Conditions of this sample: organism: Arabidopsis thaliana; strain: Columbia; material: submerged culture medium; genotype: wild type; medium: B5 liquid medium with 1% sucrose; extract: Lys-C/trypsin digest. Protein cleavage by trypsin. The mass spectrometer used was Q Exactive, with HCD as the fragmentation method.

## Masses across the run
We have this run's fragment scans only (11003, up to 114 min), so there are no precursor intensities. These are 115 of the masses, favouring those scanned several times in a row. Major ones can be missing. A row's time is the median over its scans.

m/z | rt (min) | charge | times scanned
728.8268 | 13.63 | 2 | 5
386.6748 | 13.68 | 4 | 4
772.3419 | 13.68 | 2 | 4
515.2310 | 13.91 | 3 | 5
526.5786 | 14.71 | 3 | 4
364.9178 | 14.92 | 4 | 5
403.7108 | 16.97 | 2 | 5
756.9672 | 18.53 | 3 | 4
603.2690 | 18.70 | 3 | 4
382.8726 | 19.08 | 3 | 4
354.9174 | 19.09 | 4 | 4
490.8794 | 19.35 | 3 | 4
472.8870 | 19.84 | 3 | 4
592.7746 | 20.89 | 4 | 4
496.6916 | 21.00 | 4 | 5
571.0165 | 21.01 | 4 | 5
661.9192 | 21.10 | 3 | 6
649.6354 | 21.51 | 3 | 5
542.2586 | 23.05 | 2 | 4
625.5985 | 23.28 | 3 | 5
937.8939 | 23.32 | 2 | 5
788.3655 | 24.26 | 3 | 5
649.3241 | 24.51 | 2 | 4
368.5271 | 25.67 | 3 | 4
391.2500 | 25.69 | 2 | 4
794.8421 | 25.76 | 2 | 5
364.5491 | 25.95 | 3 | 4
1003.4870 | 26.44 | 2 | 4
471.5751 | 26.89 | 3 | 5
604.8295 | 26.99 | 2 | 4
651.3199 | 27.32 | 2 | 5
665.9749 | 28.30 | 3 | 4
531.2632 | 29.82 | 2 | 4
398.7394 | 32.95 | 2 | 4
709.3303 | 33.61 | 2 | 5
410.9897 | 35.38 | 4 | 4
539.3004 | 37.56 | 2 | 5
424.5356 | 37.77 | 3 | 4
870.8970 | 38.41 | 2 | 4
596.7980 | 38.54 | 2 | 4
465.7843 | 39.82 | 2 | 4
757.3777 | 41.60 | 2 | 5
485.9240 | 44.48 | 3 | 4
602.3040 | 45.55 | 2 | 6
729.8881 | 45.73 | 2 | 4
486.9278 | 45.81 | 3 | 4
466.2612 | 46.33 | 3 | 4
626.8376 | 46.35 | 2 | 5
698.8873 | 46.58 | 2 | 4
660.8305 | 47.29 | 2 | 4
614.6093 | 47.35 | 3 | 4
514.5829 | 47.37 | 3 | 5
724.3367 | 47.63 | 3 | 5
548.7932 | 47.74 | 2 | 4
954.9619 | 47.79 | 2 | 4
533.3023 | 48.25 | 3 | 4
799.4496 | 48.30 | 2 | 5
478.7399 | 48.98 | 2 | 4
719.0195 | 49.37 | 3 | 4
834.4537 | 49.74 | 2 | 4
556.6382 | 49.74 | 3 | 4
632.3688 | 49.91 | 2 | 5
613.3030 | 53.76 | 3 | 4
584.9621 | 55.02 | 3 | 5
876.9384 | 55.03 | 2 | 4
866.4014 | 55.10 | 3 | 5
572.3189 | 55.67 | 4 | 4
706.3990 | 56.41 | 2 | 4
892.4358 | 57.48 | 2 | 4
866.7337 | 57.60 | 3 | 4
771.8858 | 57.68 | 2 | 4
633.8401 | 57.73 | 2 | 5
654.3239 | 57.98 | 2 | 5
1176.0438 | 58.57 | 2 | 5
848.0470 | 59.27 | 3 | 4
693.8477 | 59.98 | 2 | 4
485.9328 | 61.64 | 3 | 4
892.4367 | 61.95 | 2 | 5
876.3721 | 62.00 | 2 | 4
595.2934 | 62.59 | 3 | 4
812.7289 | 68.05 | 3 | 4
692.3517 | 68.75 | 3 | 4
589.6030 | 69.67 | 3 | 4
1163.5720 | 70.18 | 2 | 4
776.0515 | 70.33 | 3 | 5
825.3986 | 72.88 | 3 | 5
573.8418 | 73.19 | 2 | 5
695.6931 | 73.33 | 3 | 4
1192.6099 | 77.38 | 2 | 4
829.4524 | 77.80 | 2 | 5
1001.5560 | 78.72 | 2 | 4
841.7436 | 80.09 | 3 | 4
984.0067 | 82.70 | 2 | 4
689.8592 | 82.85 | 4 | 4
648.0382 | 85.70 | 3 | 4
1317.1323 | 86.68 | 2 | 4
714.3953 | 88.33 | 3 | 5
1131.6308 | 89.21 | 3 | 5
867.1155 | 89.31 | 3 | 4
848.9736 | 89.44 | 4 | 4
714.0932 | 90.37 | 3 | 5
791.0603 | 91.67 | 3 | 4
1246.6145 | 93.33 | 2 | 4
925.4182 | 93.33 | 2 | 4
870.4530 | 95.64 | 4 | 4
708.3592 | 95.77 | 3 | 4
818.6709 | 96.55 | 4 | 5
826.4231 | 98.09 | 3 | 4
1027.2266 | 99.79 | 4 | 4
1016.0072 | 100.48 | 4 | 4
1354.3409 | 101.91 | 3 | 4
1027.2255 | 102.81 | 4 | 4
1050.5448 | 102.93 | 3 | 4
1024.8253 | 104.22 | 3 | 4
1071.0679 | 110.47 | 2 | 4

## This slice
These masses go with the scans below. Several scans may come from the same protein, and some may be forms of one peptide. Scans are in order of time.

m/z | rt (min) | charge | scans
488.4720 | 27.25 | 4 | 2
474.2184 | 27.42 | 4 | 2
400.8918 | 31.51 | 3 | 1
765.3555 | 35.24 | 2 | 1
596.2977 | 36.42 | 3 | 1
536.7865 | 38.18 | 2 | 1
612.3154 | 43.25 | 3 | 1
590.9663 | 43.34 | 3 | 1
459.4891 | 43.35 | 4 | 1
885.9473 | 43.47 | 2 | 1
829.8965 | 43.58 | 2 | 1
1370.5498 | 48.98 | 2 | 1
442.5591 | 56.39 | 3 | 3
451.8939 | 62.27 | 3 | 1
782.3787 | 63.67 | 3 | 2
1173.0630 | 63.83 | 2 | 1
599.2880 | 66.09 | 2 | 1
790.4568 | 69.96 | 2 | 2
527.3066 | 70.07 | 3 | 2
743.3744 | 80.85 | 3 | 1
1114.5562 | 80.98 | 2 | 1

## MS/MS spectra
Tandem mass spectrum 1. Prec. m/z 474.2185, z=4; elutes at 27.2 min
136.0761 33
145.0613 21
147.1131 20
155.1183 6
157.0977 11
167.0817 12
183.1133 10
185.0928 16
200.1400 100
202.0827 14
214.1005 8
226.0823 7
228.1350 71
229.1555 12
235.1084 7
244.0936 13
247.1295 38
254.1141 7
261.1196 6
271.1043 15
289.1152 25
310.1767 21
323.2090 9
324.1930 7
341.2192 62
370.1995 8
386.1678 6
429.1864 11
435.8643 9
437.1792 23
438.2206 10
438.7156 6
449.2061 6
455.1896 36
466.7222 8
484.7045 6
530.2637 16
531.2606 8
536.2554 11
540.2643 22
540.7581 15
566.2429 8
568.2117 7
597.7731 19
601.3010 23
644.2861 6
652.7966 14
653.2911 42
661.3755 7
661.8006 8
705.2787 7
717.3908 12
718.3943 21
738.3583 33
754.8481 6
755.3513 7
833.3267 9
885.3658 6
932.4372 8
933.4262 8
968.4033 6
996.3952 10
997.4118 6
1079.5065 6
Fragment ions: 147.1131: y1 +K, 310.1767: y2 +Y, 530.2637: y4 +GY, 601.3010: y5 +A, 738.3583: y6 +H, 932.4372: y8 +GH, 466.7222: y8++, 1079.5065: y9 +F, 597.7731: y10++ +D, 661.8006: y11++ +Q, 754.8481: y13++ +SV, 145.0613: b2 +SG, 202.0827: b3 +G, 289.1152: b4 +S, 386.1678: b5 +P, 652.7966: y11-H2O++, 653.2911: y11-NH3++, 271.1043: b4-H2O, 455.1896: b6-H2O, 261.1196: a4, 429.1864: int HAGY, 136.0761: Imm-Y, 755.3513: y13++ M+1
Likeliest peptide: SGGSPSVQDFGHHAGYYK
Estimated confidence: confident, 99%
From: Serine carboxypeptidase-like 48 (SCPL48, Q56WF8, Arabidopsis thaliana)

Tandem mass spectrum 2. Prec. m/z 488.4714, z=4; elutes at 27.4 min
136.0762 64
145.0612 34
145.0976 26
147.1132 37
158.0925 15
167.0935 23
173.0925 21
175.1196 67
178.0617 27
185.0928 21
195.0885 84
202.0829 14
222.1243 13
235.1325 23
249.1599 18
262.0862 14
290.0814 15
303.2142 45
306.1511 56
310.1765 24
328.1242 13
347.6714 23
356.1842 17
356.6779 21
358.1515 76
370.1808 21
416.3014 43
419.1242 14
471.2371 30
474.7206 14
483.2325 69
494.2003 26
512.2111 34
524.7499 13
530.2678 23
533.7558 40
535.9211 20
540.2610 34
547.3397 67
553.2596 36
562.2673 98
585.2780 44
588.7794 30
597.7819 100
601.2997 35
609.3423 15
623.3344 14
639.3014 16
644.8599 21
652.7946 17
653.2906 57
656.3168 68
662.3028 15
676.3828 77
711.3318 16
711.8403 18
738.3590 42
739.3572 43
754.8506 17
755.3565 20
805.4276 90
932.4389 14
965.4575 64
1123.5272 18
Relative to scan 1, this peptide measures about 57.01 Da heavier. Shared peaks include that scan's y1, y2, y4, y5, y6, y8 and y13++.
Fragment ions: 147.1132: y1 +K, 310.1765: y2 +Y, 530.2678: y4 +GY, 601.2997: y5 +A, 738.3590: y6 +H, 932.4389: y8 +GH, 540.2610: y9++ +F, 711.3318: y12++ +VQD, 754.8506: y13++ +S, 535.9211: y14+++ +P, 145.0612: b2 +GS, 202.0829: b3 +G, 652.7946: y11-H2O++, 653.2906: y11-NH3++, 328.1242: b5-H2O, 512.2111: b7-H2O, 136.0762: Imm-Y, 755.3565: y13++ M+1
Likeliest peptide: GSGGSPSVQDFGHHAGYYK
Estimated confidence: confident, 99%
From: Serine carboxypeptidase-like 48 (SCPL48, Q56WF8, Arabidopsis thaliana)
Another precursor seems to contribute: GHYLNATAGTC[+57.0215]EEMIKR [z=4] - 175.1196: y1, 195.0885: b2, 303.2142: y2, 358.1515: b3, 416.3014: y3, 471.2371: b4, 547.3397: y4, 585.2780: b5, 656.3168: b6, 676.3828: y5, 805.4276: y6, 965.4575: y7, 1123.5272: y9

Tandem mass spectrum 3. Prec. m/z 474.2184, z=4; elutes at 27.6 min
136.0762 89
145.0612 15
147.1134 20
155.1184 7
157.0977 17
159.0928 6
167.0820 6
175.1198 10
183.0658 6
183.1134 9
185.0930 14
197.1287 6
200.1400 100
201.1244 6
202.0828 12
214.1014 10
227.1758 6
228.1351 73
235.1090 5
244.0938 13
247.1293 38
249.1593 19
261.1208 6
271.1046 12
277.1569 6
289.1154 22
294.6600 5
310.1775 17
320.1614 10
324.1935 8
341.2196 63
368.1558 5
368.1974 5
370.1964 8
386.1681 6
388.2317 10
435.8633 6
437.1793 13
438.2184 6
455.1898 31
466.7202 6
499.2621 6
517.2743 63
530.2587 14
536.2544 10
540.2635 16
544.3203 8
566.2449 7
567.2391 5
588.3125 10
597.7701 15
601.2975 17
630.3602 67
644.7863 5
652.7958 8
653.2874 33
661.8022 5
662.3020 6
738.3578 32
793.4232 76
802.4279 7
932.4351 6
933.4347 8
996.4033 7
The same precursor as scan 1 and at about the same time. Recurring here: scan 1's y2, y4, y5, y6, y8, y8++, y10++ and y11++.
Fragment ions: 147.1134: y1 +K, 310.1775: y2 +Y, 530.2587: y4 +GY, 601.2975: y5 +A, 738.3578: y6 +H, 438.2184: y7++ +H, 932.4351: y8 +G, 466.7202: y8++, 540.2635: y9++ +F, 597.7701: y10++ +D, 661.8022: y11++ +Q, 145.0612: b2 +SG, 202.0828: b3 +G, 289.1154: b4 +S, 386.1681: b5 +P, 652.7958: y11-H2O++, 653.2874: y11-NH3++, 271.1046: b4-H2O, 368.1558: b5-H2O, 455.1898: b6-H2O, 261.1208: a4, 136.0762: Imm-Y, 662.3020: y11++ M+1
Likeliest peptide: SGGSPSVQDFGHHAGYYK
Estimated confidence: confident, 99%
From: Serine carboxypeptidase-like 48 (SCPL48, Q56WF8, Arabidopsis thaliana)

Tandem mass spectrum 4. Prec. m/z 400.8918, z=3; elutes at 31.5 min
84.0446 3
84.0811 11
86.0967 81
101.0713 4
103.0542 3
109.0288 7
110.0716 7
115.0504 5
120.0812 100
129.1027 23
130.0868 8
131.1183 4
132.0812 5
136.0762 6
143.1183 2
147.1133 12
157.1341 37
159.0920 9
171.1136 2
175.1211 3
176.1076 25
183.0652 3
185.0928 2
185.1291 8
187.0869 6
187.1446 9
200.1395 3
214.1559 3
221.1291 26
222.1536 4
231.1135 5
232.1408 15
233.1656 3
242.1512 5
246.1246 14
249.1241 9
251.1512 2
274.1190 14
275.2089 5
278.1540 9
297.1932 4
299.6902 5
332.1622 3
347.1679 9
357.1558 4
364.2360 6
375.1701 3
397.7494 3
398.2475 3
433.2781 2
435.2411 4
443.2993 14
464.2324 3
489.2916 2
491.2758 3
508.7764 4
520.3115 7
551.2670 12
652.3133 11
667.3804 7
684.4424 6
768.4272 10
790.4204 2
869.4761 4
Fragment ions: 147.1133: y1 +K, 275.2089: y2 +K, 433.2781: y4 +GT, 520.3115: y5 +S, 667.3804: y6 +F, 768.4272: y7 +T, 869.4761: y8 +T, 435.2411: y8++, 508.7764: y9++ +F, 185.1291: b2 +AL, 129.1027: y1-H2O, 130.0868: y1-NH3, 157.1341: a2, 221.1291: int FT-CO, 231.1135: int FT-H2O, 249.1241: int FT, 84.0811: Imm-K-NH3, 86.0967: Imm-L/I, 120.0812: Imm-F
Likeliest peptide: ALFTTFSGTKK
Estimated confidence: confident, 99%
From: Heparanase-like protein 3 (At5g34940, Q9FZP1, Arabidopsis thaliana)

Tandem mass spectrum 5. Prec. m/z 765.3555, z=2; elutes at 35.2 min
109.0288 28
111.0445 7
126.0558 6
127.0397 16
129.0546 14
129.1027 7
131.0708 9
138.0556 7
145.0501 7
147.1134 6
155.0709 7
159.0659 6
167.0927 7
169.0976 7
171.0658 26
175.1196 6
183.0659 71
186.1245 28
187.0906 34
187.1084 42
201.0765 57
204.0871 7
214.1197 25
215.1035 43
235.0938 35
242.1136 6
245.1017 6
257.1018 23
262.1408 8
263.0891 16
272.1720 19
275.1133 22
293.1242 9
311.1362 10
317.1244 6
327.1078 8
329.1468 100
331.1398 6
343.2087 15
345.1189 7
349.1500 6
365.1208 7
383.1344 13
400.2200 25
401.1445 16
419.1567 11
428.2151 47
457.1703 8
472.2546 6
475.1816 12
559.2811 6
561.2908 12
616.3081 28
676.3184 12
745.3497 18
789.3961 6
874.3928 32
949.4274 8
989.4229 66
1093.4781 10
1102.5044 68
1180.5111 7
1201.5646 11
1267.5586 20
Fragment ions: 175.1196: y1 +R, 272.1720: y2 +P, 343.2087: y3 +A, 472.2546: y4 +E, 559.2811: y5 +S, 616.3081: y6 +G, 745.3497: y7 +E, 874.3928: y8 +E, 989.4229: y9 +D, 1102.5044: y10 +I, 1201.5646: y11 +V, 215.1035: b2 +DV, 329.1468: b3 +N, 428.2151: b4 +V, 311.1362: b3-H2O, 187.1084: a2, 400.2200: a4, 169.0976: int AP, 186.1245: int VN-CO, 214.1197: int VN
Likeliest peptide: DVNVIDEEGSEAPR
Estimated confidence: confident, 99%
From: Serine carboxypeptidase-like 48 (SCPL48, Q56WF8, Arabidopsis thaliana)
Another precursor seems to contribute: MMSSGSC[+57.0215]LDGLEDK [z=2] - 147.1134: y1, 262.1408: y2, 263.0891: b2, 561.2908: y5, 676.3184: y6, 789.3961: y7, 949.4274: y8, 1180.5111: y11, 1267.5586: y12

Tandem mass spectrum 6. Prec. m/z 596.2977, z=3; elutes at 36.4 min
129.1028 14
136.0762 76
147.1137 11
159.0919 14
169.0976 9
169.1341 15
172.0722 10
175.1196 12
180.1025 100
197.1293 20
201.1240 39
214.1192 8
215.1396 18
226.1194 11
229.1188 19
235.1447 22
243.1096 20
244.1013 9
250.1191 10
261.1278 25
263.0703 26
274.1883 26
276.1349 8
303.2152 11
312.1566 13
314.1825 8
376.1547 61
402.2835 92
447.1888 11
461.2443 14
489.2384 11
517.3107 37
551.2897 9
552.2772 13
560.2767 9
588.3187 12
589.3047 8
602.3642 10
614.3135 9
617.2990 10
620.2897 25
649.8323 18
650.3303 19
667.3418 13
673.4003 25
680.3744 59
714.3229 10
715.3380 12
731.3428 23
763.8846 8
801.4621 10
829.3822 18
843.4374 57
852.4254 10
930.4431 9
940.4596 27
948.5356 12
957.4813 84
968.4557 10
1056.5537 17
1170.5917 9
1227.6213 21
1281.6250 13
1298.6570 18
Fragment ions: 147.1137: y1 +K, 303.2152: y2 +R, 402.2835: y3 +V, 517.3107: y4 +D, 680.3744: y5 +Y, 843.4374: y6 +Y, 957.4813: y7 +N, 1056.5537: y8 +V, 1170.5917: y9 +N, 1227.6213: y10 +G, 614.3135: y10++, 1298.6570: y11 +A, 649.8323: y11++, 763.8846: y13++ +DI, 261.1278: b2 +IM[+15.9949], 376.1547: b3 +D, 489.2384: b4 +I, 560.2767: b5 +A, 617.2990: b6 +G, 731.3428: b7 +N, 129.1028: y1-H2O, 940.4596: y7-NH3, 1281.6250: y11-NH3, 197.1293: b2-CH4SO, 312.1566: b3-CH4SO, 667.3418: b7-CH4SO, 714.3229: b7-NH3, 461.2443: a4, 589.3047: a6, 172.0722: int GN, 201.1240: int DI-CO, 214.1192: int NV, 229.1188: int DI, 243.1096: int AGN, 263.0703: int M[+15.9949]D, 447.1888: int M[+15.9949]DIA, 136.0762: Imm-Y, 650.3303: y11++ M+1
Likeliest peptide: IM[+15.9949]DIAGNVNYYDVRK
Estimated confidence: confident, 99%
From: Serine carboxypeptidase-like 48 (SCPL48, Q56WF8, Arabidopsis thaliana)

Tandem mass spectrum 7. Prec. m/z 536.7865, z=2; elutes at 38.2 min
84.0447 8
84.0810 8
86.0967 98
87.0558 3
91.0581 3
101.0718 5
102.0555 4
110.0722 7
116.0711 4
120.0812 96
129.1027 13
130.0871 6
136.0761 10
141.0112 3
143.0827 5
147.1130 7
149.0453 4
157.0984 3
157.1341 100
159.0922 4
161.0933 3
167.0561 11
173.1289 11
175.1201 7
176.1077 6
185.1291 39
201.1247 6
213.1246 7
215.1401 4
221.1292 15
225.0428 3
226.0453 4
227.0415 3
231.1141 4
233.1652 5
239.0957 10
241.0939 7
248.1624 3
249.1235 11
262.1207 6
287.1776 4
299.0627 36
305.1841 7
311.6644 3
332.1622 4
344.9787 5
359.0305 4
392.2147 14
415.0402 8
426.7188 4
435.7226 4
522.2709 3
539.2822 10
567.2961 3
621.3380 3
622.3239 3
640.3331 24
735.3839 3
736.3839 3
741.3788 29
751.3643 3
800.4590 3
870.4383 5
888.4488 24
Relative to scan 4, this peptide measures about 128.10 Da lighter. Recurring here: that scan's b2 and y1. Moved by the same mass: scan 4's y4 to 305.1841 (y3 here), y5 to 392.2147 (y4 here), y6 to 539.2822 (y5 here), y7 to 640.3331 (y6 here), y8 to 741.3788 (y7 here).
Fragment ions: 147.1130: y1 +K, 248.1624: y2 +T, 305.1841: y3 +G, 392.2147: y4 +S, 539.2822: y5 +F, 640.3331: y6 +T, 741.3788: y7 +T, 888.4488: y8 +F, 185.1291: b2 +AL, 129.1027: y1-H2O, 130.0871: y1-NH3, 622.3239: y6-H2O, 311.6644: y6-H2O++, 870.4383: y8-H2O, 435.7226: y8-H2O++, 157.1341: a2, 221.1292: int FT-CO, 231.1141: int FT-H2O, 249.1235: int FT, 84.0810: Imm-K-NH3, 86.0967: Imm-L/I, 120.0812: Imm-F
Likeliest peptide: ALFTTFSGTK
Estimated confidence: confident, 99%
From: Heparanase-like protein 3 (At5g34940, Q9FZP1, Arabidopsis thaliana)

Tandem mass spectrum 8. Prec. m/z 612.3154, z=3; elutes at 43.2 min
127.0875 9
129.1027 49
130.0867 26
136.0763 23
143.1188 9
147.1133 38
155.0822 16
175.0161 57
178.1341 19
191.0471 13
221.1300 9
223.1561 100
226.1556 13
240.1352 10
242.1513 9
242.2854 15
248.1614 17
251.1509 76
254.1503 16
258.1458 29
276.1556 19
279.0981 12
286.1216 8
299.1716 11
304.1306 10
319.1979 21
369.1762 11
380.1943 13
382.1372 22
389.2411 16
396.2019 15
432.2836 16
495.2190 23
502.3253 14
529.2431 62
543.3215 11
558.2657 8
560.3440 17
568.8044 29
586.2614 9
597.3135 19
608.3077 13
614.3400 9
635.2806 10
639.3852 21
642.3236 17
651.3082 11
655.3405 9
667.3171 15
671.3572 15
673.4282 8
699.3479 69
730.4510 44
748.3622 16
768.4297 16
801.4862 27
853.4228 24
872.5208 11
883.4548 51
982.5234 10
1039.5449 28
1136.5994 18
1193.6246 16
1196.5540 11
Fragment ions: 147.1133: y1 +K, 276.1556: y2 +E, 389.2411: y3 +I, 502.3253: y4 +L, 639.3852: y5 +H, 768.4297: y6 +E, 883.4548: y7 +D, 982.5234: y8 +V, 1039.5449: y9 +G, 1136.5994: y10 +P, 568.8044: y10++, 1193.6246: y11 +G, 597.3135: y11++, 251.1509: b2 +HI, 529.2431: b4 +YD, 642.3236: b5 +L, 699.3479: b6 +G, 853.4228: b8 +PG, 1196.5540: b11 +VDE, 667.3171: b12++ +H, 129.1027: y1-H2O, 130.0867: y1-NH3, 258.1458: y2-H2O, 396.2019: b3-H2O, 223.1561: a2, 671.3572: a6, 127.0875: int GP-CO, 155.0822: int GP, 254.1503: int PGV, 279.0981: int YD, 369.1762: int PGVD, 380.1943: int EHL, 382.1372: int DEH, 495.2190: int DEHL, 635.2806: int PGVDEH, 136.0763: Imm-Y
Likeliest peptide: HIYDLGPGVDEHLIEK
Estimated confidence: confident, 99%
From: Heparanase-like protein 3 (At5g34940, Q9FZP1, Arabidopsis thaliana)

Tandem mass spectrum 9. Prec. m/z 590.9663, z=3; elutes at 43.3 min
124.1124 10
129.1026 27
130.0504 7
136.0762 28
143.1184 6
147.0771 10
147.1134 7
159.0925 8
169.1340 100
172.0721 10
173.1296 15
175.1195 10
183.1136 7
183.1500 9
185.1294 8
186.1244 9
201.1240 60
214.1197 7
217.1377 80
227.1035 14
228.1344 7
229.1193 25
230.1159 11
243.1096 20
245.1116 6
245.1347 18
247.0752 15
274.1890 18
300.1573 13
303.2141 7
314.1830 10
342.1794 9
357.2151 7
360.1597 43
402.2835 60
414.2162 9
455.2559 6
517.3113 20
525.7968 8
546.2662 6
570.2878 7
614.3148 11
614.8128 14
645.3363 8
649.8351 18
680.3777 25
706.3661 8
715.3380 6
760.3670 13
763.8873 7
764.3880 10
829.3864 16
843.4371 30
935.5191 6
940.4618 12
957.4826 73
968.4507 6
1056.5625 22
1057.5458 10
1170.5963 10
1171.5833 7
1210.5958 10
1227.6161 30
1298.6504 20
Compared with scan 6, this peptide measures about 15.99 Da lighter. The peaks in common include that scan's y7, y8, y9, y10, y10++, y11, y11++ and y13++. Shifted by that mass: scan 6's b2 to 245.1347, b3 to 360.1597, b7 to 715.3380.
Fragment ions: 147.1134: y1 +K, 303.2141: y2 +R, 402.2835: y3 +V, 517.3113: y4 +D, 680.3777: y5 +Y, 843.4371: y6 +Y, 957.4826: y7 +N, 1056.5625: y8 +V, 1170.5963: y9 +N, 1227.6161: y10 +G, 614.3148: y10++, 1298.6504: y11 +A, 649.8351: y11++, 706.3661: y12++ +I, 763.8873: y13++ +D, 245.1347: b2 +IM, 360.1597: b3 +D, 715.3380: b7, 129.1026: y1-H2O, 940.4618: y7-NH3, 1210.5958: y10-NH3, 217.1377: a2, 172.0721: int GN, 185.1294: int IA, 186.1244: int NV-CO, 201.1240: int DI-CO, 214.1197: int NV, 229.1193: int DI, 243.1096: int AGN, 247.0752: int MD, 300.1573: int DIA, 342.1794: int AGNV, 136.0762: Imm-Y, 614.8128: y10++ M+1, 764.3880: y13++ M+1
Likeliest peptide: IMDIAGNVNYYDVRK
Estimated confidence: confident, 99%
From: Serine carboxypeptidase-like 48 (SCPL48, Q56WF8, Arabidopsis thaliana)

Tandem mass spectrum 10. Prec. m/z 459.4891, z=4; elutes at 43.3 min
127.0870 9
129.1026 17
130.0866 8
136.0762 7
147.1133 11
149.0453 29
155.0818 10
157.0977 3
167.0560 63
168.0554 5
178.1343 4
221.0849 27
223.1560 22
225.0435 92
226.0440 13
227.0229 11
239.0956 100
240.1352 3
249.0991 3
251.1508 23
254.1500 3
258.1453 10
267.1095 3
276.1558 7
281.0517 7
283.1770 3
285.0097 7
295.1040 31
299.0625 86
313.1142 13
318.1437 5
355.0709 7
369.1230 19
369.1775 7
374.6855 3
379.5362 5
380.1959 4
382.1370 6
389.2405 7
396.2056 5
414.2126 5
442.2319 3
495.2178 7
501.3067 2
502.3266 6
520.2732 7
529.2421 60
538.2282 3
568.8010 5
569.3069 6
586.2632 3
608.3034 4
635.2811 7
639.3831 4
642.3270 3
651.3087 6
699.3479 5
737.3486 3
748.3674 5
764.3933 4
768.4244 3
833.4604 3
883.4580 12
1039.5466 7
Same neutral mass as scan 8, in a different charge state and at about the same time. The peaks in common include scan 8's y2, y3, y4, y5, y6, y7, y9 and y10++.
Fragment ions: 147.1133: y1 +K, 276.1558: y2 +E, 389.2405: y3 +I, 502.3266: y4 +L, 639.3831: y5 +H, 768.4244: y6 +E, 883.4580: y7 +D, 442.2319: y7++, 1039.5466: y9 +GV, 520.2732: y9++, 568.8010: y10++ +P, 379.5362: y10+++, 251.1508: b2 +HI, 414.2126: b3 +Y, 529.2421: b4 +D, 642.3270: b5 +L, 699.3479: b6 +G, 129.1026: y1-H2O, 130.0866: y1-NH3, 258.1453: y2-H2O, 396.2056: b3-H2O, 223.1560: a2, 254.1500: int PGV, 369.1775: int PGVD, 380.1959: int EHL, 382.1370: int DEH, 495.2178: int DEHL, 635.2811: int PGVDEH, 136.0762: Imm-Y, 569.3069: y10++ M+1
Likeliest peptide: HIYDLGPGVDEHLIEK
Estimated confidence: confident, 99%
From: Heparanase-like protein 3 (At5g34940, Q9FZP1, Arabidopsis thaliana)

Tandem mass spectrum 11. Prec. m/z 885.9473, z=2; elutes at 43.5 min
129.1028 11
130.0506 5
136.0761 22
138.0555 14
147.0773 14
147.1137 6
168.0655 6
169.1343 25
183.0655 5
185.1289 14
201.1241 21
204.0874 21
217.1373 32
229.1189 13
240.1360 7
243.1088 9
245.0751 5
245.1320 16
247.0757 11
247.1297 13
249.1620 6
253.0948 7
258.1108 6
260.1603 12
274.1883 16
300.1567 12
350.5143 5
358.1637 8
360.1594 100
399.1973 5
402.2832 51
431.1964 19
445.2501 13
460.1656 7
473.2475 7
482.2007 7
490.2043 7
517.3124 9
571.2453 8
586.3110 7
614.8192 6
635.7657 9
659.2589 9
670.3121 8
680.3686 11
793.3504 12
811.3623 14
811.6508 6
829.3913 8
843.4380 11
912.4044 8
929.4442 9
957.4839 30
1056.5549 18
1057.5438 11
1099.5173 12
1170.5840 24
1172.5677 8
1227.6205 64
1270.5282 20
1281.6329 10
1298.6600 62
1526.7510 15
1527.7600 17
Same neutral mass as scan 9, at another charge and at about the same time. The peaks in common include that scan's y4, y5, y6, y7, y8, y9, y10 and y11.
Fragment ions: 147.1137: y1 +K, 402.2832: y3 +VR, 517.3124: y4 +D, 680.3686: y5 +Y, 843.4380: y6 +Y, 957.4839: y7 +N, 1056.5549: y8 +V, 1170.5840: y9 +N, 1227.6205: y10 +G, 1298.6600: y11 +A, 1526.7510: y13 +DI, 829.3913: y14++ +M, 245.1320: b2 +IM, 360.1594: b3 +D, 473.2475: b4 +I, 129.1028: y1-H2O, 1281.6329: y11-NH3, 217.1373: a2, 445.2501: a4, 185.1289: int IA, 201.1241: int DI-CO, 229.1189: int DI, 243.1088: int AGN, 247.0757: int MD, 300.1567: int DIA, 431.1964: int MDIA, 136.0761: Imm-Y, 1527.7600: y13 M+1
Likeliest peptide: IMDIAGNVNYYDVRK
Estimated confidence: confident, 99%
From: Serine carboxypeptidase-like 48 (SCPL48, Q56WF8, Arabidopsis thaliana)

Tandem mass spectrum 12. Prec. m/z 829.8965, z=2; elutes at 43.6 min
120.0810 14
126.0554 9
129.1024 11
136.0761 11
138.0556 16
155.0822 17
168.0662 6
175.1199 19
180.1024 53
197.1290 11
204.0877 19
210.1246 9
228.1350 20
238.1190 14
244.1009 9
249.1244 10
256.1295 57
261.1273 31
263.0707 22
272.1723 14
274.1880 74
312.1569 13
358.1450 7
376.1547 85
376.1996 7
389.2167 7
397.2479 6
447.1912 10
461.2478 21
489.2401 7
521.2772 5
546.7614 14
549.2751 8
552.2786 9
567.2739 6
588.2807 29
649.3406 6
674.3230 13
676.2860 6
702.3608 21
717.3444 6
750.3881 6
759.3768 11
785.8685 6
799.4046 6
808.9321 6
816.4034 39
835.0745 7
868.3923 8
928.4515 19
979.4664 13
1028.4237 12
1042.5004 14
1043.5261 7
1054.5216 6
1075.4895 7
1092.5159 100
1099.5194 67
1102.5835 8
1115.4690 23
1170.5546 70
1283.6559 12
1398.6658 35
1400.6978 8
Against scan 6, this peptide measures about 128.09 Da lighter. Recurring here: that scan's b2, b3 and b4. Shifted by that mass: scan 6's y2 to 175.1199 (y1 here), y3 to 274.1880 (y2 here), y4 to 389.2167 (y3 here), y5 to 552.2786 (y4 here), y8 to 928.4515 (y7 here).
Fragment ions: 175.1199: y1 +R, 274.1880: y2 +V, 389.2167: y3 +D, 552.2786: y4 +Y, 928.4515: y7 +VNY, 1042.5004: y8 +N, 1099.5194: y9 +G, 1170.5546: y10 +A, 1283.6559: y11 +I, 1398.6658: y12 +D, 261.1273: b2 +IM[+15.9949], 376.1547: b3 +D, 489.2401: b4 +I, 197.1290: b2-CH4SO, 312.1569: b3-CH4SO, 358.1450: b3-H2O, 447.1912: int M[+15.9949]DIA, 136.0761: Imm-Y
Likeliest peptide: IM[+15.9949]DIAGNVNYYDVR
Estimated confidence: confident, 99%
From: Serine carboxypeptidase-like 48 (SCPL48, Q56WF8, Arabidopsis thaliana)

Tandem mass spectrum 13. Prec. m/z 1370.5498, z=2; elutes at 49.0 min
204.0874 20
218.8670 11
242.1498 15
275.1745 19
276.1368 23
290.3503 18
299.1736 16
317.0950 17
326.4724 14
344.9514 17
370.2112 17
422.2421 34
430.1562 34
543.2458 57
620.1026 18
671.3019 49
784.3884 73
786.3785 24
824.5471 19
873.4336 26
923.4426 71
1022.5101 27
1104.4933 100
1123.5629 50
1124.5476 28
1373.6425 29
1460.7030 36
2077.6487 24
Fragment ions: 275.1745: y2 +QK, 422.2421: y3 +F, 923.4426: y7, 1022.5101: y8 +V, 1123.5629: y9 +T, 1373.6425: y11 +SY, 1460.7030: y12 +S
Likeliest peptide: EC[+57.0215]SADGGEGDAC[+57.0215]ASSYTVC[+57.0215]NNIFQK
Estimated confidence: fairly confident, 90%
From: Serine carboxypeptidase-like 48 (SCPL48, Q56WF8, Arabidopsis thaliana)

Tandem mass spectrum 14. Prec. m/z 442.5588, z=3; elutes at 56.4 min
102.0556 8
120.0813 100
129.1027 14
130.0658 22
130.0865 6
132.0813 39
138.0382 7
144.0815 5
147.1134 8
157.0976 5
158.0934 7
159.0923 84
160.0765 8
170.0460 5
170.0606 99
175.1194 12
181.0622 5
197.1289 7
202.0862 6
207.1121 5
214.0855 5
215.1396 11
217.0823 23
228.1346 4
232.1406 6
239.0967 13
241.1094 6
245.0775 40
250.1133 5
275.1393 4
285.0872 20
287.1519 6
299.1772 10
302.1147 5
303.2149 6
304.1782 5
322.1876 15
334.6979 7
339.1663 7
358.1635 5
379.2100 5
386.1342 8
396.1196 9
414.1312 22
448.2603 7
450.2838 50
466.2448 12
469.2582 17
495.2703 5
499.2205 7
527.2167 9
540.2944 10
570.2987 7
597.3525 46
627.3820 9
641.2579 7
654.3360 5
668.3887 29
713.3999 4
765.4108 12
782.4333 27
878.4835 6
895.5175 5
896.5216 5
Fragment ions: 147.1134: y1 +K, 303.2149: y2 +R, 450.2838: y3 +F, 597.3525: y4 +F, 299.1772: y4++, 668.3887: y5 +A, 334.6979: y5++, 782.4333: y6 +N, 895.5175: y7 +L, 448.2603: y7++, 570.2987: y9++ +DE, 302.1147: b2 +WD, 129.1027: y1-H2O, 130.0865: y1-NH3, 765.4108: y6-NH3, 878.4835: y7-NH3, 641.2579: b5-NH3, 217.0823: int DE-CO, 228.1346: int LN, 245.0775: int DE, 304.1782: int FR, 358.1635: int DEL, 102.0556: Imm-E, 120.0813: Imm-F, 159.0923: Imm-W, 896.5216: y7 M+1
Likeliest peptide: WDELNAFFRK
Estimated confidence: confident, 99%
From: Heparanase-like protein 3 (At5g34940, Q9FZP1, Arabidopsis thaliana)

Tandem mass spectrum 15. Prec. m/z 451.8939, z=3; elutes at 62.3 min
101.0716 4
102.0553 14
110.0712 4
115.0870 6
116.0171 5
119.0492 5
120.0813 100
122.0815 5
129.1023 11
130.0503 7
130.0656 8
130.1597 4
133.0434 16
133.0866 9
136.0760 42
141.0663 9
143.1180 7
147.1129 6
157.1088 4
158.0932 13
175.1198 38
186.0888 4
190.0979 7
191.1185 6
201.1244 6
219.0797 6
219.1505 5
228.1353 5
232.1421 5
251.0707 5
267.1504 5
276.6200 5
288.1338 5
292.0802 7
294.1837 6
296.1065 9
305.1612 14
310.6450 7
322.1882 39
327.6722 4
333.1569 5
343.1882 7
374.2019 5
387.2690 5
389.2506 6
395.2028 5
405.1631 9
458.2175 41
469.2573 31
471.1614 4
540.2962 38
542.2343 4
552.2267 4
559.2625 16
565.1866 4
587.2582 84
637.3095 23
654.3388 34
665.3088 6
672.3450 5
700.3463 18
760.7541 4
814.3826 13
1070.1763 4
Fragment ions: 175.1198: y1 +R, 322.1882: y2 +F, 469.2573: y3 +F, 540.2962: y4 +A, 654.3388: y5 +N, 327.6722: y5++, 343.1882: b2 +RW, 458.2175: b3 +D, 587.2582: b4 +E, 700.3463: b5 +L, 814.3826: b6 +N, 157.1088: y1-H2O, 158.0932: y1-NH3, 305.1612: y2-NH3, 637.3095: y5-NH3, 559.2625: a4, 672.3450: a5, 186.0888: int NA, 228.1353: int LN, 333.1569: int NAF, 102.0553: Imm-E, 120.0813: Imm-F
Likeliest peptide: RWDELNAFFR
Estimated confidence: confident, 99%
From: Heparanase-like protein 3 (At5g34940, Q9FZP1, Arabidopsis thaliana)

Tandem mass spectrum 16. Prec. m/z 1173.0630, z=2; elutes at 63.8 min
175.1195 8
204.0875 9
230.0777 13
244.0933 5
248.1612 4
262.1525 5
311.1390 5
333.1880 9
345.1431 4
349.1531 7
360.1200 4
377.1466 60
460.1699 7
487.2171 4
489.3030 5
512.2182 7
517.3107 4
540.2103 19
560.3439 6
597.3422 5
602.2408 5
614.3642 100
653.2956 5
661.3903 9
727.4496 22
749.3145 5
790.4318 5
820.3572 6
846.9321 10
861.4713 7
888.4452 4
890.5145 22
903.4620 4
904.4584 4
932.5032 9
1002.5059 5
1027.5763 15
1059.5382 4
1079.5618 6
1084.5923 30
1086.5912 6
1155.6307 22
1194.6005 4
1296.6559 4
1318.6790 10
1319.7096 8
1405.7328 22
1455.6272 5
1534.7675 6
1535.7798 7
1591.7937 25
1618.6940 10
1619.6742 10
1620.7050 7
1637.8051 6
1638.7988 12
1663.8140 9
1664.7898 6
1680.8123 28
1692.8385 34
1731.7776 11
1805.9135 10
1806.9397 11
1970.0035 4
Fragment ions: 175.1195: y1 +R, 262.1525: y2 +S, 333.1880: y3 +A, 517.3107: y5 +AL, 614.3642: y6 +P, 727.4496: y7 +I, 890.5145: y8 +Y, 1027.5763: y9 +H, 1084.5923: y10 +G, 1155.6307: y11 +A, 1405.7328: y13 +SY, 1534.7675: y14 +E, 1591.7937: y15 +G, 1692.8385: y16 +T, 846.9321: y16++, 1805.9135: y17 +I, 903.4620: y17++, 230.0777: b2 +ND, 377.1466: b3 +F, 540.2103: b4 +Y, 653.2956: b5 +I, 1455.6272: b13, 1618.6940: b14 +Y, 1731.7776: b15 +I, 597.3422: y6-NH3, 360.1200: b3-NH3, 349.1531: a3, 512.2182: a4, 311.1390: int FY, 1535.7798: y14 M+1
Likeliest peptide: NDFYITGESYAGHYIPALASR
Estimated confidence: confident, 99%
From: Serine carboxypeptidase-like 48 (SCPL48, Q56WF8, Arabidopsis thaliana)

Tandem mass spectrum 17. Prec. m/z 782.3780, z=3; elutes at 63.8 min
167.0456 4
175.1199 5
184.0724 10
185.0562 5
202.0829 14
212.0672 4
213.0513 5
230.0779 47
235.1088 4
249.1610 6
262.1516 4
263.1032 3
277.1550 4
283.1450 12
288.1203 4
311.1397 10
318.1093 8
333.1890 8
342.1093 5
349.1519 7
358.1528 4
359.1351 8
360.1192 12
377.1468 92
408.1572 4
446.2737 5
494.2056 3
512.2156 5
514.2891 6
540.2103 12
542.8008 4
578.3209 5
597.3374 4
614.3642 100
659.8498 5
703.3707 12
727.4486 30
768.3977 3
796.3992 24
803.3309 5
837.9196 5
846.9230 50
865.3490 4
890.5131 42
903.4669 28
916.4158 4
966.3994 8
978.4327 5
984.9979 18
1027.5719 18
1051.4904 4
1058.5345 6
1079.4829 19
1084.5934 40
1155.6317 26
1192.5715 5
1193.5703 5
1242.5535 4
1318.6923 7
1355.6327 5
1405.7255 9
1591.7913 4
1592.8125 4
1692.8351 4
The same neutral mass as scan 16, at another charge and at about the same time. The peaks in common include that scan's y9, y10, y11, y13, y15, y16, y16++ and y17++.
Fragment ions: 175.1199: y1 +R, 262.1516: y2 +S, 333.1890: y3 +A, 446.2737: y4 +L, 614.3642: y6 +PA, 727.4486: y7 +I, 890.5131: y8 +Y, 1027.5719: y9 +H, 514.2891: y9++, 1084.5934: y10 +G, 542.8008: y10++, 1155.6317: y11 +A, 578.3209: y11++, 1318.6923: y12 +Y, 659.8498: y12++, 1405.7255: y13 +S, 703.3707: y13++, 1591.7913: y15 +GE, 796.3992: y15++, 1692.8351: y16 +T, 846.9230: y16++, 903.4669: y17++ +I, 984.9979: y18++ +Y, 1058.5345: y19++ +F, 230.0779: b2 +ND, 377.1468: b3 +F, 540.2103: b4 +Y, 597.3374: y6-NH3, 837.9196: y16-H2O++, 212.0672: b2-H2O, 213.0513: b2-NH3, 359.1351: b3-H2O, 360.1192: b3-NH3, 202.0829: a2, 349.1519: a3, 512.2156: a4, 235.1088: int YA, 249.1610: int YI-CO, 263.1032: int DF, 277.1550: int YI, 283.1450: int FY-CO, 288.1203: int TGE, 311.1397: int FY, 358.1528: int GHY
Likeliest peptide: NDFYITGESYAGHYIPALASR
Estimated confidence: confident, 99%
From: Serine carboxypeptidase-like 48 (SCPL48, Q56WF8, Arabidopsis thaliana)

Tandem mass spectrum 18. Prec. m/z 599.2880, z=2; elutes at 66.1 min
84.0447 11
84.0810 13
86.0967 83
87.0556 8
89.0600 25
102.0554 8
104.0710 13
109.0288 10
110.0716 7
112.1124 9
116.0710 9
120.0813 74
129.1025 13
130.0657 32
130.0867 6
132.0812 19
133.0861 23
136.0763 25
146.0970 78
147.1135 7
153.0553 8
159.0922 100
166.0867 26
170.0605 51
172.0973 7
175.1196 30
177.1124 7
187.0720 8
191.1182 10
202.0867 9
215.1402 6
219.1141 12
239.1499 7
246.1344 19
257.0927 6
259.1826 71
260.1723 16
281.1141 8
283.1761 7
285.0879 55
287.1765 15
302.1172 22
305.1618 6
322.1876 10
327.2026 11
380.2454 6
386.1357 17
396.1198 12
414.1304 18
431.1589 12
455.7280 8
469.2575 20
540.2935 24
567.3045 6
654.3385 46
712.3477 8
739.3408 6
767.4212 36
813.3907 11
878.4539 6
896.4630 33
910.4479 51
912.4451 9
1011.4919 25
Against scan 14, this peptide measures about 128.09 Da lighter. Recurring here: scan 14's b2. Shifted by that mass: that scan's y2 to 175.1196 (y1 here), y3 to 322.1876 (y2 here), y4 to 469.2575 (y3 here), y5 to 540.2935 (y4 here), y6 to 654.3385 (y5 here).
Fragment ions: 175.1196: y1 +R, 322.1876: y2 +F, 469.2575: y3 +F, 540.2935: y4 +A, 654.3385: y5 +N, 767.4212: y6 +L, 896.4630: y7 +E, 1011.4919: y8 +D, 302.1172: b2 +WD, 431.1589: b3 +E, 305.1618: y2-NH3, 878.4539: y7-H2O, 84.0447: Imm-E-H2O, 86.0967: Imm-L/I, 87.0556: Imm-N, 102.0554: Imm-E, 120.0813: Imm-F, 159.0922: Imm-W
Likeliest peptide: WDELNAFFR
Estimated confidence: confident, 99%
From: Heparanase-like protein 3 (At5g34940, Q9FZP1, Arabidopsis thaliana)

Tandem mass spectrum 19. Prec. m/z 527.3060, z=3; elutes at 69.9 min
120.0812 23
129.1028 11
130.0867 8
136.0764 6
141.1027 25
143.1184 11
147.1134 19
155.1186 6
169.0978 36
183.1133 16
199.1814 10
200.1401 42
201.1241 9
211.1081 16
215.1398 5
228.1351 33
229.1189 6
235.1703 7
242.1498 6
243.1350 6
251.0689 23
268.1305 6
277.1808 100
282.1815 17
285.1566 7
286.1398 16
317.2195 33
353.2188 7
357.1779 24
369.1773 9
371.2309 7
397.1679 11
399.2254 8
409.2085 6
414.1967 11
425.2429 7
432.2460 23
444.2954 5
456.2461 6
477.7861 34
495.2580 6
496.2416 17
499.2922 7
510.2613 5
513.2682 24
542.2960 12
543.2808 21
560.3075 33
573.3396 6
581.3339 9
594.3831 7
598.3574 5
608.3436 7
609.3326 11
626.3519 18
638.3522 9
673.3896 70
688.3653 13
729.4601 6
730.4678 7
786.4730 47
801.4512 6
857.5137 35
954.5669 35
Fragment ions: 147.1134: y1 +K, 317.2195: y3 +GI, 432.2460: y4 +D, 560.3075: y5 +Q, 673.3896: y6 +L, 786.4730: y7 +L, 857.5137: y8 +A, 954.5669: y9 +P, 477.7861: y9++, 228.1351: b2 +NL, 357.1779: b3 +E, 456.2461: b4 +V, 513.2682: b5 +G, 626.3519: b6 +I, 129.1028: y1-H2O, 130.0867: y1-NH3, 542.2960: y5-H2O, 543.2808: y5-NH3, 211.1081: b2-NH3, 495.2580: b5-H2O, 496.2416: b5-NH3, 608.3436: b6-H2O, 200.1401: a2, 598.3574: a6, 141.1027: int PA-CO, 169.0978: int PA, 201.1241: int EV-CO, 215.1398: int LE-CO, 229.1189: int EV, 242.1498: int LQ, 243.1350: int LE, 268.1305: int EVG-H2O, 282.1815: int IPA, 286.1398: int EVG, 399.2254: int LEVG, 414.1967: int LQDG, 638.3522: int PALLQD
Likeliest peptide: NLEVGIPALLQDGIK
Estimated confidence: confident, 99%
From: Serine carboxypeptidase-like 48 (SCPL48, Q56WF8, Arabidopsis thaliana)
Another precursor seems to contribute: C[+57.0215]SDVGIFIDELGVR [z=3] - 444.2954: y4, 573.3396: y5, 688.3653: y6, 801.4512: y7

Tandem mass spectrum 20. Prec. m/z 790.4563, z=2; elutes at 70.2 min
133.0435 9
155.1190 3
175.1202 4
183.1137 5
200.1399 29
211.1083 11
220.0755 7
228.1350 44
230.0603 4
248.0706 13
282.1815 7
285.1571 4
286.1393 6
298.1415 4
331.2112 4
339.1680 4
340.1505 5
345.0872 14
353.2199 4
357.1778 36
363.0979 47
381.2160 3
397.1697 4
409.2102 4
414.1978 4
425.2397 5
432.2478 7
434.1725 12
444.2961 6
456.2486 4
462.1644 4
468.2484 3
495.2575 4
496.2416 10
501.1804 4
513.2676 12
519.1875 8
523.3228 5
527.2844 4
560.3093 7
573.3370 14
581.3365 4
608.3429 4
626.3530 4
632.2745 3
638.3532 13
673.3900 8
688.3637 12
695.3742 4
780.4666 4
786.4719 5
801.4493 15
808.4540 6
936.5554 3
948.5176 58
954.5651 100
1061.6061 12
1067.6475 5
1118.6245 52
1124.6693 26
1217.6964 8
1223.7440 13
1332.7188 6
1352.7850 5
Same neutral mass as scan 19, in a different charge state and at about the same time. Recurring here: that scan's b4, b5, b6, y4, y5, y6, y7 and y9.
Fragment ions: 432.2478: y4, 560.3093: y5 +Q, 673.3900: y6 +L, 786.4719: y7 +L, 954.5651: y9 +PA, 1067.6475: y10 +I, 1124.6693: y11 +G, 1223.7440: y12 +V, 1352.7850: y13 +E, 228.1350: b2 +NL, 357.1778: b3 +E, 456.2486: b4 +V, 513.2676: b5 +G, 626.3530: b6 +I, 936.5554: y9-H2O, 211.1083: b2-NH3, 339.1680: b3-H2O, 340.1505: b3-NH3, 495.2575: b5-H2O, 496.2416: b5-NH3, 608.3429: b6-H2O, 200.1399: a2, 282.1815: int IPA, 286.1393: int EVG, 414.1978: int LQDG, 523.3228: int PALLQ, 638.3532: int PALLQD
Likeliest peptide: NLEVGIPALLQDGIK
Estimated confidence: confident, 99%
From: Serine carboxypeptidase-like 48 (SCPL48, Q56WF8, Arabidopsis thaliana)
Another precursor seems to contribute: C[+57.0215]SDVGIFIDELGVR [z=2] - 175.1202: y1, 248.0706: b2, 331.2112: y3, 363.0979: b3, 444.2961: y4, 462.1644: b4, 519.1875: b5, 573.3370: y5, 632.2745: b6, 688.3637: y6, 801.4493: y7, 948.5176: y8, 1061.6061: y9, 1118.6245: y10, 1217.6964: y11, 1332.7188: y12

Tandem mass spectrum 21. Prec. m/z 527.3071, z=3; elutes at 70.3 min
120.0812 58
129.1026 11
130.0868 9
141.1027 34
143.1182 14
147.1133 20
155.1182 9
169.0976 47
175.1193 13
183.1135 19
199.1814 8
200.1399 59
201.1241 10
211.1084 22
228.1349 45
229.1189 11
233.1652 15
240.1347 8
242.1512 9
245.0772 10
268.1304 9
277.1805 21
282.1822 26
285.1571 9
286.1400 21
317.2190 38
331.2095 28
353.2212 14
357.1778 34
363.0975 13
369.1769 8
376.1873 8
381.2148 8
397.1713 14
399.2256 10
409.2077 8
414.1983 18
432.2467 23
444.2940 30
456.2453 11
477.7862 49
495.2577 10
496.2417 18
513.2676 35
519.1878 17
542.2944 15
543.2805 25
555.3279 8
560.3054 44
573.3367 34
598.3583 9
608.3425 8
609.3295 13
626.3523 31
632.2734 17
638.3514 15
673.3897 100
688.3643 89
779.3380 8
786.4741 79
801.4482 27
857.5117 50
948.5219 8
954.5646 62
Same neutral mass as scan 20, at another charge and at about the same time. The peaks in common include scan 20's b4, b5, b6, y4, y5, y6, y7 and y9.
Fragment ions: 147.1133: y1 +K, 317.2190: y3 +GI, 432.2467: y4 +D, 560.3054: y5 +Q, 673.3897: y6 +L, 786.4741: y7 +L, 857.5117: y8 +A, 954.5646: y9 +P, 477.7862: y9++, 228.1349: b2 +NL, 357.1778: b3 +E, 456.2453: b4 +V, 513.2676: b5 +G, 626.3523: b6 +I, 129.1026: y1-H2O, 130.0868: y1-NH3, 542.2944: y5-H2O, 543.2805: y5-NH3, 211.1084: b2-NH3, 495.2577: b5-H2O, 496.2417: b5-NH3, 608.3425: b6-H2O, 609.3295: b6-NH3, 200.1399: a2, 598.3583: a6, 141.1027: int PA-CO, 169.0976: int PA, 201.1241: int EV-CO, 229.1189: int EV, 242.1512: int LQ, 268.1304: int EVG-H2O, 282.1822: int IPA, 286.1400: int EVG, 399.2256: int LEVG, 414.1983: int LQDG, 638.3514: int PALLQD
Likeliest peptide: NLEVGIPALLQDGIK
Estimated confidence: confident, 99%
From: Serine carboxypeptidase-like 48 (SCPL48, Q56WF8, Arabidopsis thaliana)
Another precursor seems to contribute: C[+57.0215]SDVGIFIDELGVR [z=3] - 175.1193: y1, 331.2095: y3, 363.0975: b3, 444.2940: y4, 519.1878: b5, 573.3367: y5, 632.2734: b6, 688.3643: y6, 779.3380: b7, 801.4482: y7, 948.5219: y8

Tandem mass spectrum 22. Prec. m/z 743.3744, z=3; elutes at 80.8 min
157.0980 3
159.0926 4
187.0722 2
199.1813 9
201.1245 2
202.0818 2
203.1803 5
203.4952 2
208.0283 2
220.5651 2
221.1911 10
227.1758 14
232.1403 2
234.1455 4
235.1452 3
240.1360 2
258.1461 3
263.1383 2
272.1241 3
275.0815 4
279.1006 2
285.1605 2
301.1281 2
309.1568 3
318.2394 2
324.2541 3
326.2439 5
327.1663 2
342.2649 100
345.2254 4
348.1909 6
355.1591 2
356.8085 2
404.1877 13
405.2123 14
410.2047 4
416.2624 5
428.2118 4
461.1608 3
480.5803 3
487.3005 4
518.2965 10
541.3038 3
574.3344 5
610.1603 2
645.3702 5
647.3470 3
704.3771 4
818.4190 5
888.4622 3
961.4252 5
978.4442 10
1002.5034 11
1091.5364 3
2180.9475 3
Fragment ions: 234.1455: y2 +SK, 348.1909: y3 +N, 405.2123: y4 +G, 518.2965: y5 +L, 704.3771: y6 +W, 818.4190: y7 +N, 978.4442: y8 +C[+57.0215], 1091.5364: y9 +I, 227.1758: b2 +LL, 326.2439: b3 +V, 961.4252: y8-NH3, 199.1813: a2, 461.1608: int C[+57.0215]NW, 159.0926: Imm-W
Likeliest peptide: LLVYAGEYDLIC[+57.0215]NWLGNSK
Estimated confidence: confident, 99%
From: Serine carboxypeptidase-like 48 (SCPL48, Q56WF8, Arabidopsis thaliana)

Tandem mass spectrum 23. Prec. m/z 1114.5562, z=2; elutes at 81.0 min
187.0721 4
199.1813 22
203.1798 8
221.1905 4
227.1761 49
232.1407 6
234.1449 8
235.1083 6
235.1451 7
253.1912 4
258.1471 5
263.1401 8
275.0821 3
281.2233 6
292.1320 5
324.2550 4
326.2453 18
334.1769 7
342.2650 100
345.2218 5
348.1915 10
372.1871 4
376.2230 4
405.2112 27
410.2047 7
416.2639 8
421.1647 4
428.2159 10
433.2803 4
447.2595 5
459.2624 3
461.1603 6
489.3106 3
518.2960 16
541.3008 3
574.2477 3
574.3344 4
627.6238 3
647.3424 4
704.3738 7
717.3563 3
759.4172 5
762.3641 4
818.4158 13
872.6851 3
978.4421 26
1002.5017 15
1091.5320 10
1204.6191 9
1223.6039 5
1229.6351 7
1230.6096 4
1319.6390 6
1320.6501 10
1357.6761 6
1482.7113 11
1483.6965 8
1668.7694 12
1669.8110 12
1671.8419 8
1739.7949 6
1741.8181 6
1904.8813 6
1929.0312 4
Same neutral mass as scan 22, at another charge and at about the same time. Recurring here: that scan's y2, y3, y4, y5, y6, y7, y8 and y9.
Fragment ions: 234.1449: y2 +SK, 348.1915: y3 +N, 405.2112: y4 +G, 518.2960: y5 +L, 704.3738: y6 +W, 818.4158: y7 +N, 978.4421: y8 +C[+57.0215], 1091.5320: y9 +I, 1204.6191: y10 +L, 1319.6390: y11 +D, 1482.7113: y12 +Y, 1668.7694: y14 +GE, 1739.7949: y15 +A, 227.1761: b2 +LL, 326.2453: b3 +V, 489.3106: b4 +Y, 199.1813: a2, 187.0721: int GE, 235.1083: int YA, 235.1451: int VY-CO, 263.1401: int VY, 275.0821: int C[+57.0215]N, 292.1320: int YAG, 334.1769: int VYA, 372.1871: int LGNS, 376.2230: int LVY, 447.2595: int LVYA, 461.1603: int C[+57.0215]NW, 574.2477: int IC[+57.0215]NW, 1320.6501: y11 M+1
Likeliest peptide: LLVYAGEYDLIC[+57.0215]NWLGNSK
Estimated confidence: confident, 99%
From: Serine carboxypeptidase-like 48 (SCPL48, Q56WF8, Arabidopsis thaliana)

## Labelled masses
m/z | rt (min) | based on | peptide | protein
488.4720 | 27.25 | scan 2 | GSGGSPSVQDFGHHAGYYK | SCPL48
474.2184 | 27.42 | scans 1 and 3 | SGGSPSVQDFGHHAGYYK | SCPL48
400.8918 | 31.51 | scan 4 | ALFTTFSGTKK | At5g34940
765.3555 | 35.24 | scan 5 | DVNVIDEEGSEAPR | SCPL48
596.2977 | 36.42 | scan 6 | IM[+15.9949]DIAGNVNYYDVRK | SCPL48
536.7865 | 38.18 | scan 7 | ALFTTFSGTK | At5g34940
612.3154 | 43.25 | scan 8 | HIYDLGPGVDEHLIEK | At5g34940
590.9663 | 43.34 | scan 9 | IMDIAGNVNYYDVRK | SCPL48
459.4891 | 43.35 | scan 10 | HIYDLGPGVDEHLIEK | At5g34940
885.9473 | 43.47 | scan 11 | IMDIAGNVNYYDVRK | SCPL48
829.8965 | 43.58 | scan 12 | IM[+15.9949]DIAGNVNYYDVR | SCPL48
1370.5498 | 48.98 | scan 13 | EC[+57.0215]SADGGEGDAC[+57.0215]ASSYTVC[+57.0215]NNIFQK | SCPL48
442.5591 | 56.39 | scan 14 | WDELNAFFRK | At5g34940
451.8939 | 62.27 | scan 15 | RWDELNAFFR | At5g34940
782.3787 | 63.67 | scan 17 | NDFYITGESYAGHYIPALASR | SCPL48
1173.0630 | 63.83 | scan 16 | NDFYITGESYAGHYIPALASR | SCPL48
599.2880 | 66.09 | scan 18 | WDELNAFFR | At5g34940
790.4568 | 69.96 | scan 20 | NLEVGIPALLQDGIK | SCPL48
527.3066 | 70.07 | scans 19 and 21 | NLEVGIPALLQDGIK | SCPL48
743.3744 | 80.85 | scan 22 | LLVYAGEYDLIC[+57.0215]NWLGNSK | SCPL48
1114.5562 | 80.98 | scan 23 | LLVYAGEYDLIC[+57.0215]NWLGNSK | SCPL48

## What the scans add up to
- Scans 1, 2, 3, 5, 6, 9, 11, 12, 13, 16, 17, 19, 20, 21, 22 and 23: 9 peptides of Serine carboxypeptidase-like 48 (SCPL48, Q56WF8, Arabidopsis thaliana). These scans cover residues 60-73, 89-107, 223-243, 308-347 and 398-431 of its 510 residues.
- Scans 4, 7, 8, 10, 14, 15 and 18: 6 peptides of Heparanase-like protein 3 (At5g34940, Q9FZP1, Arabidopsis thaliana). These scans cover residues 138-148, 270-285 and 394-404 of its 536 residues.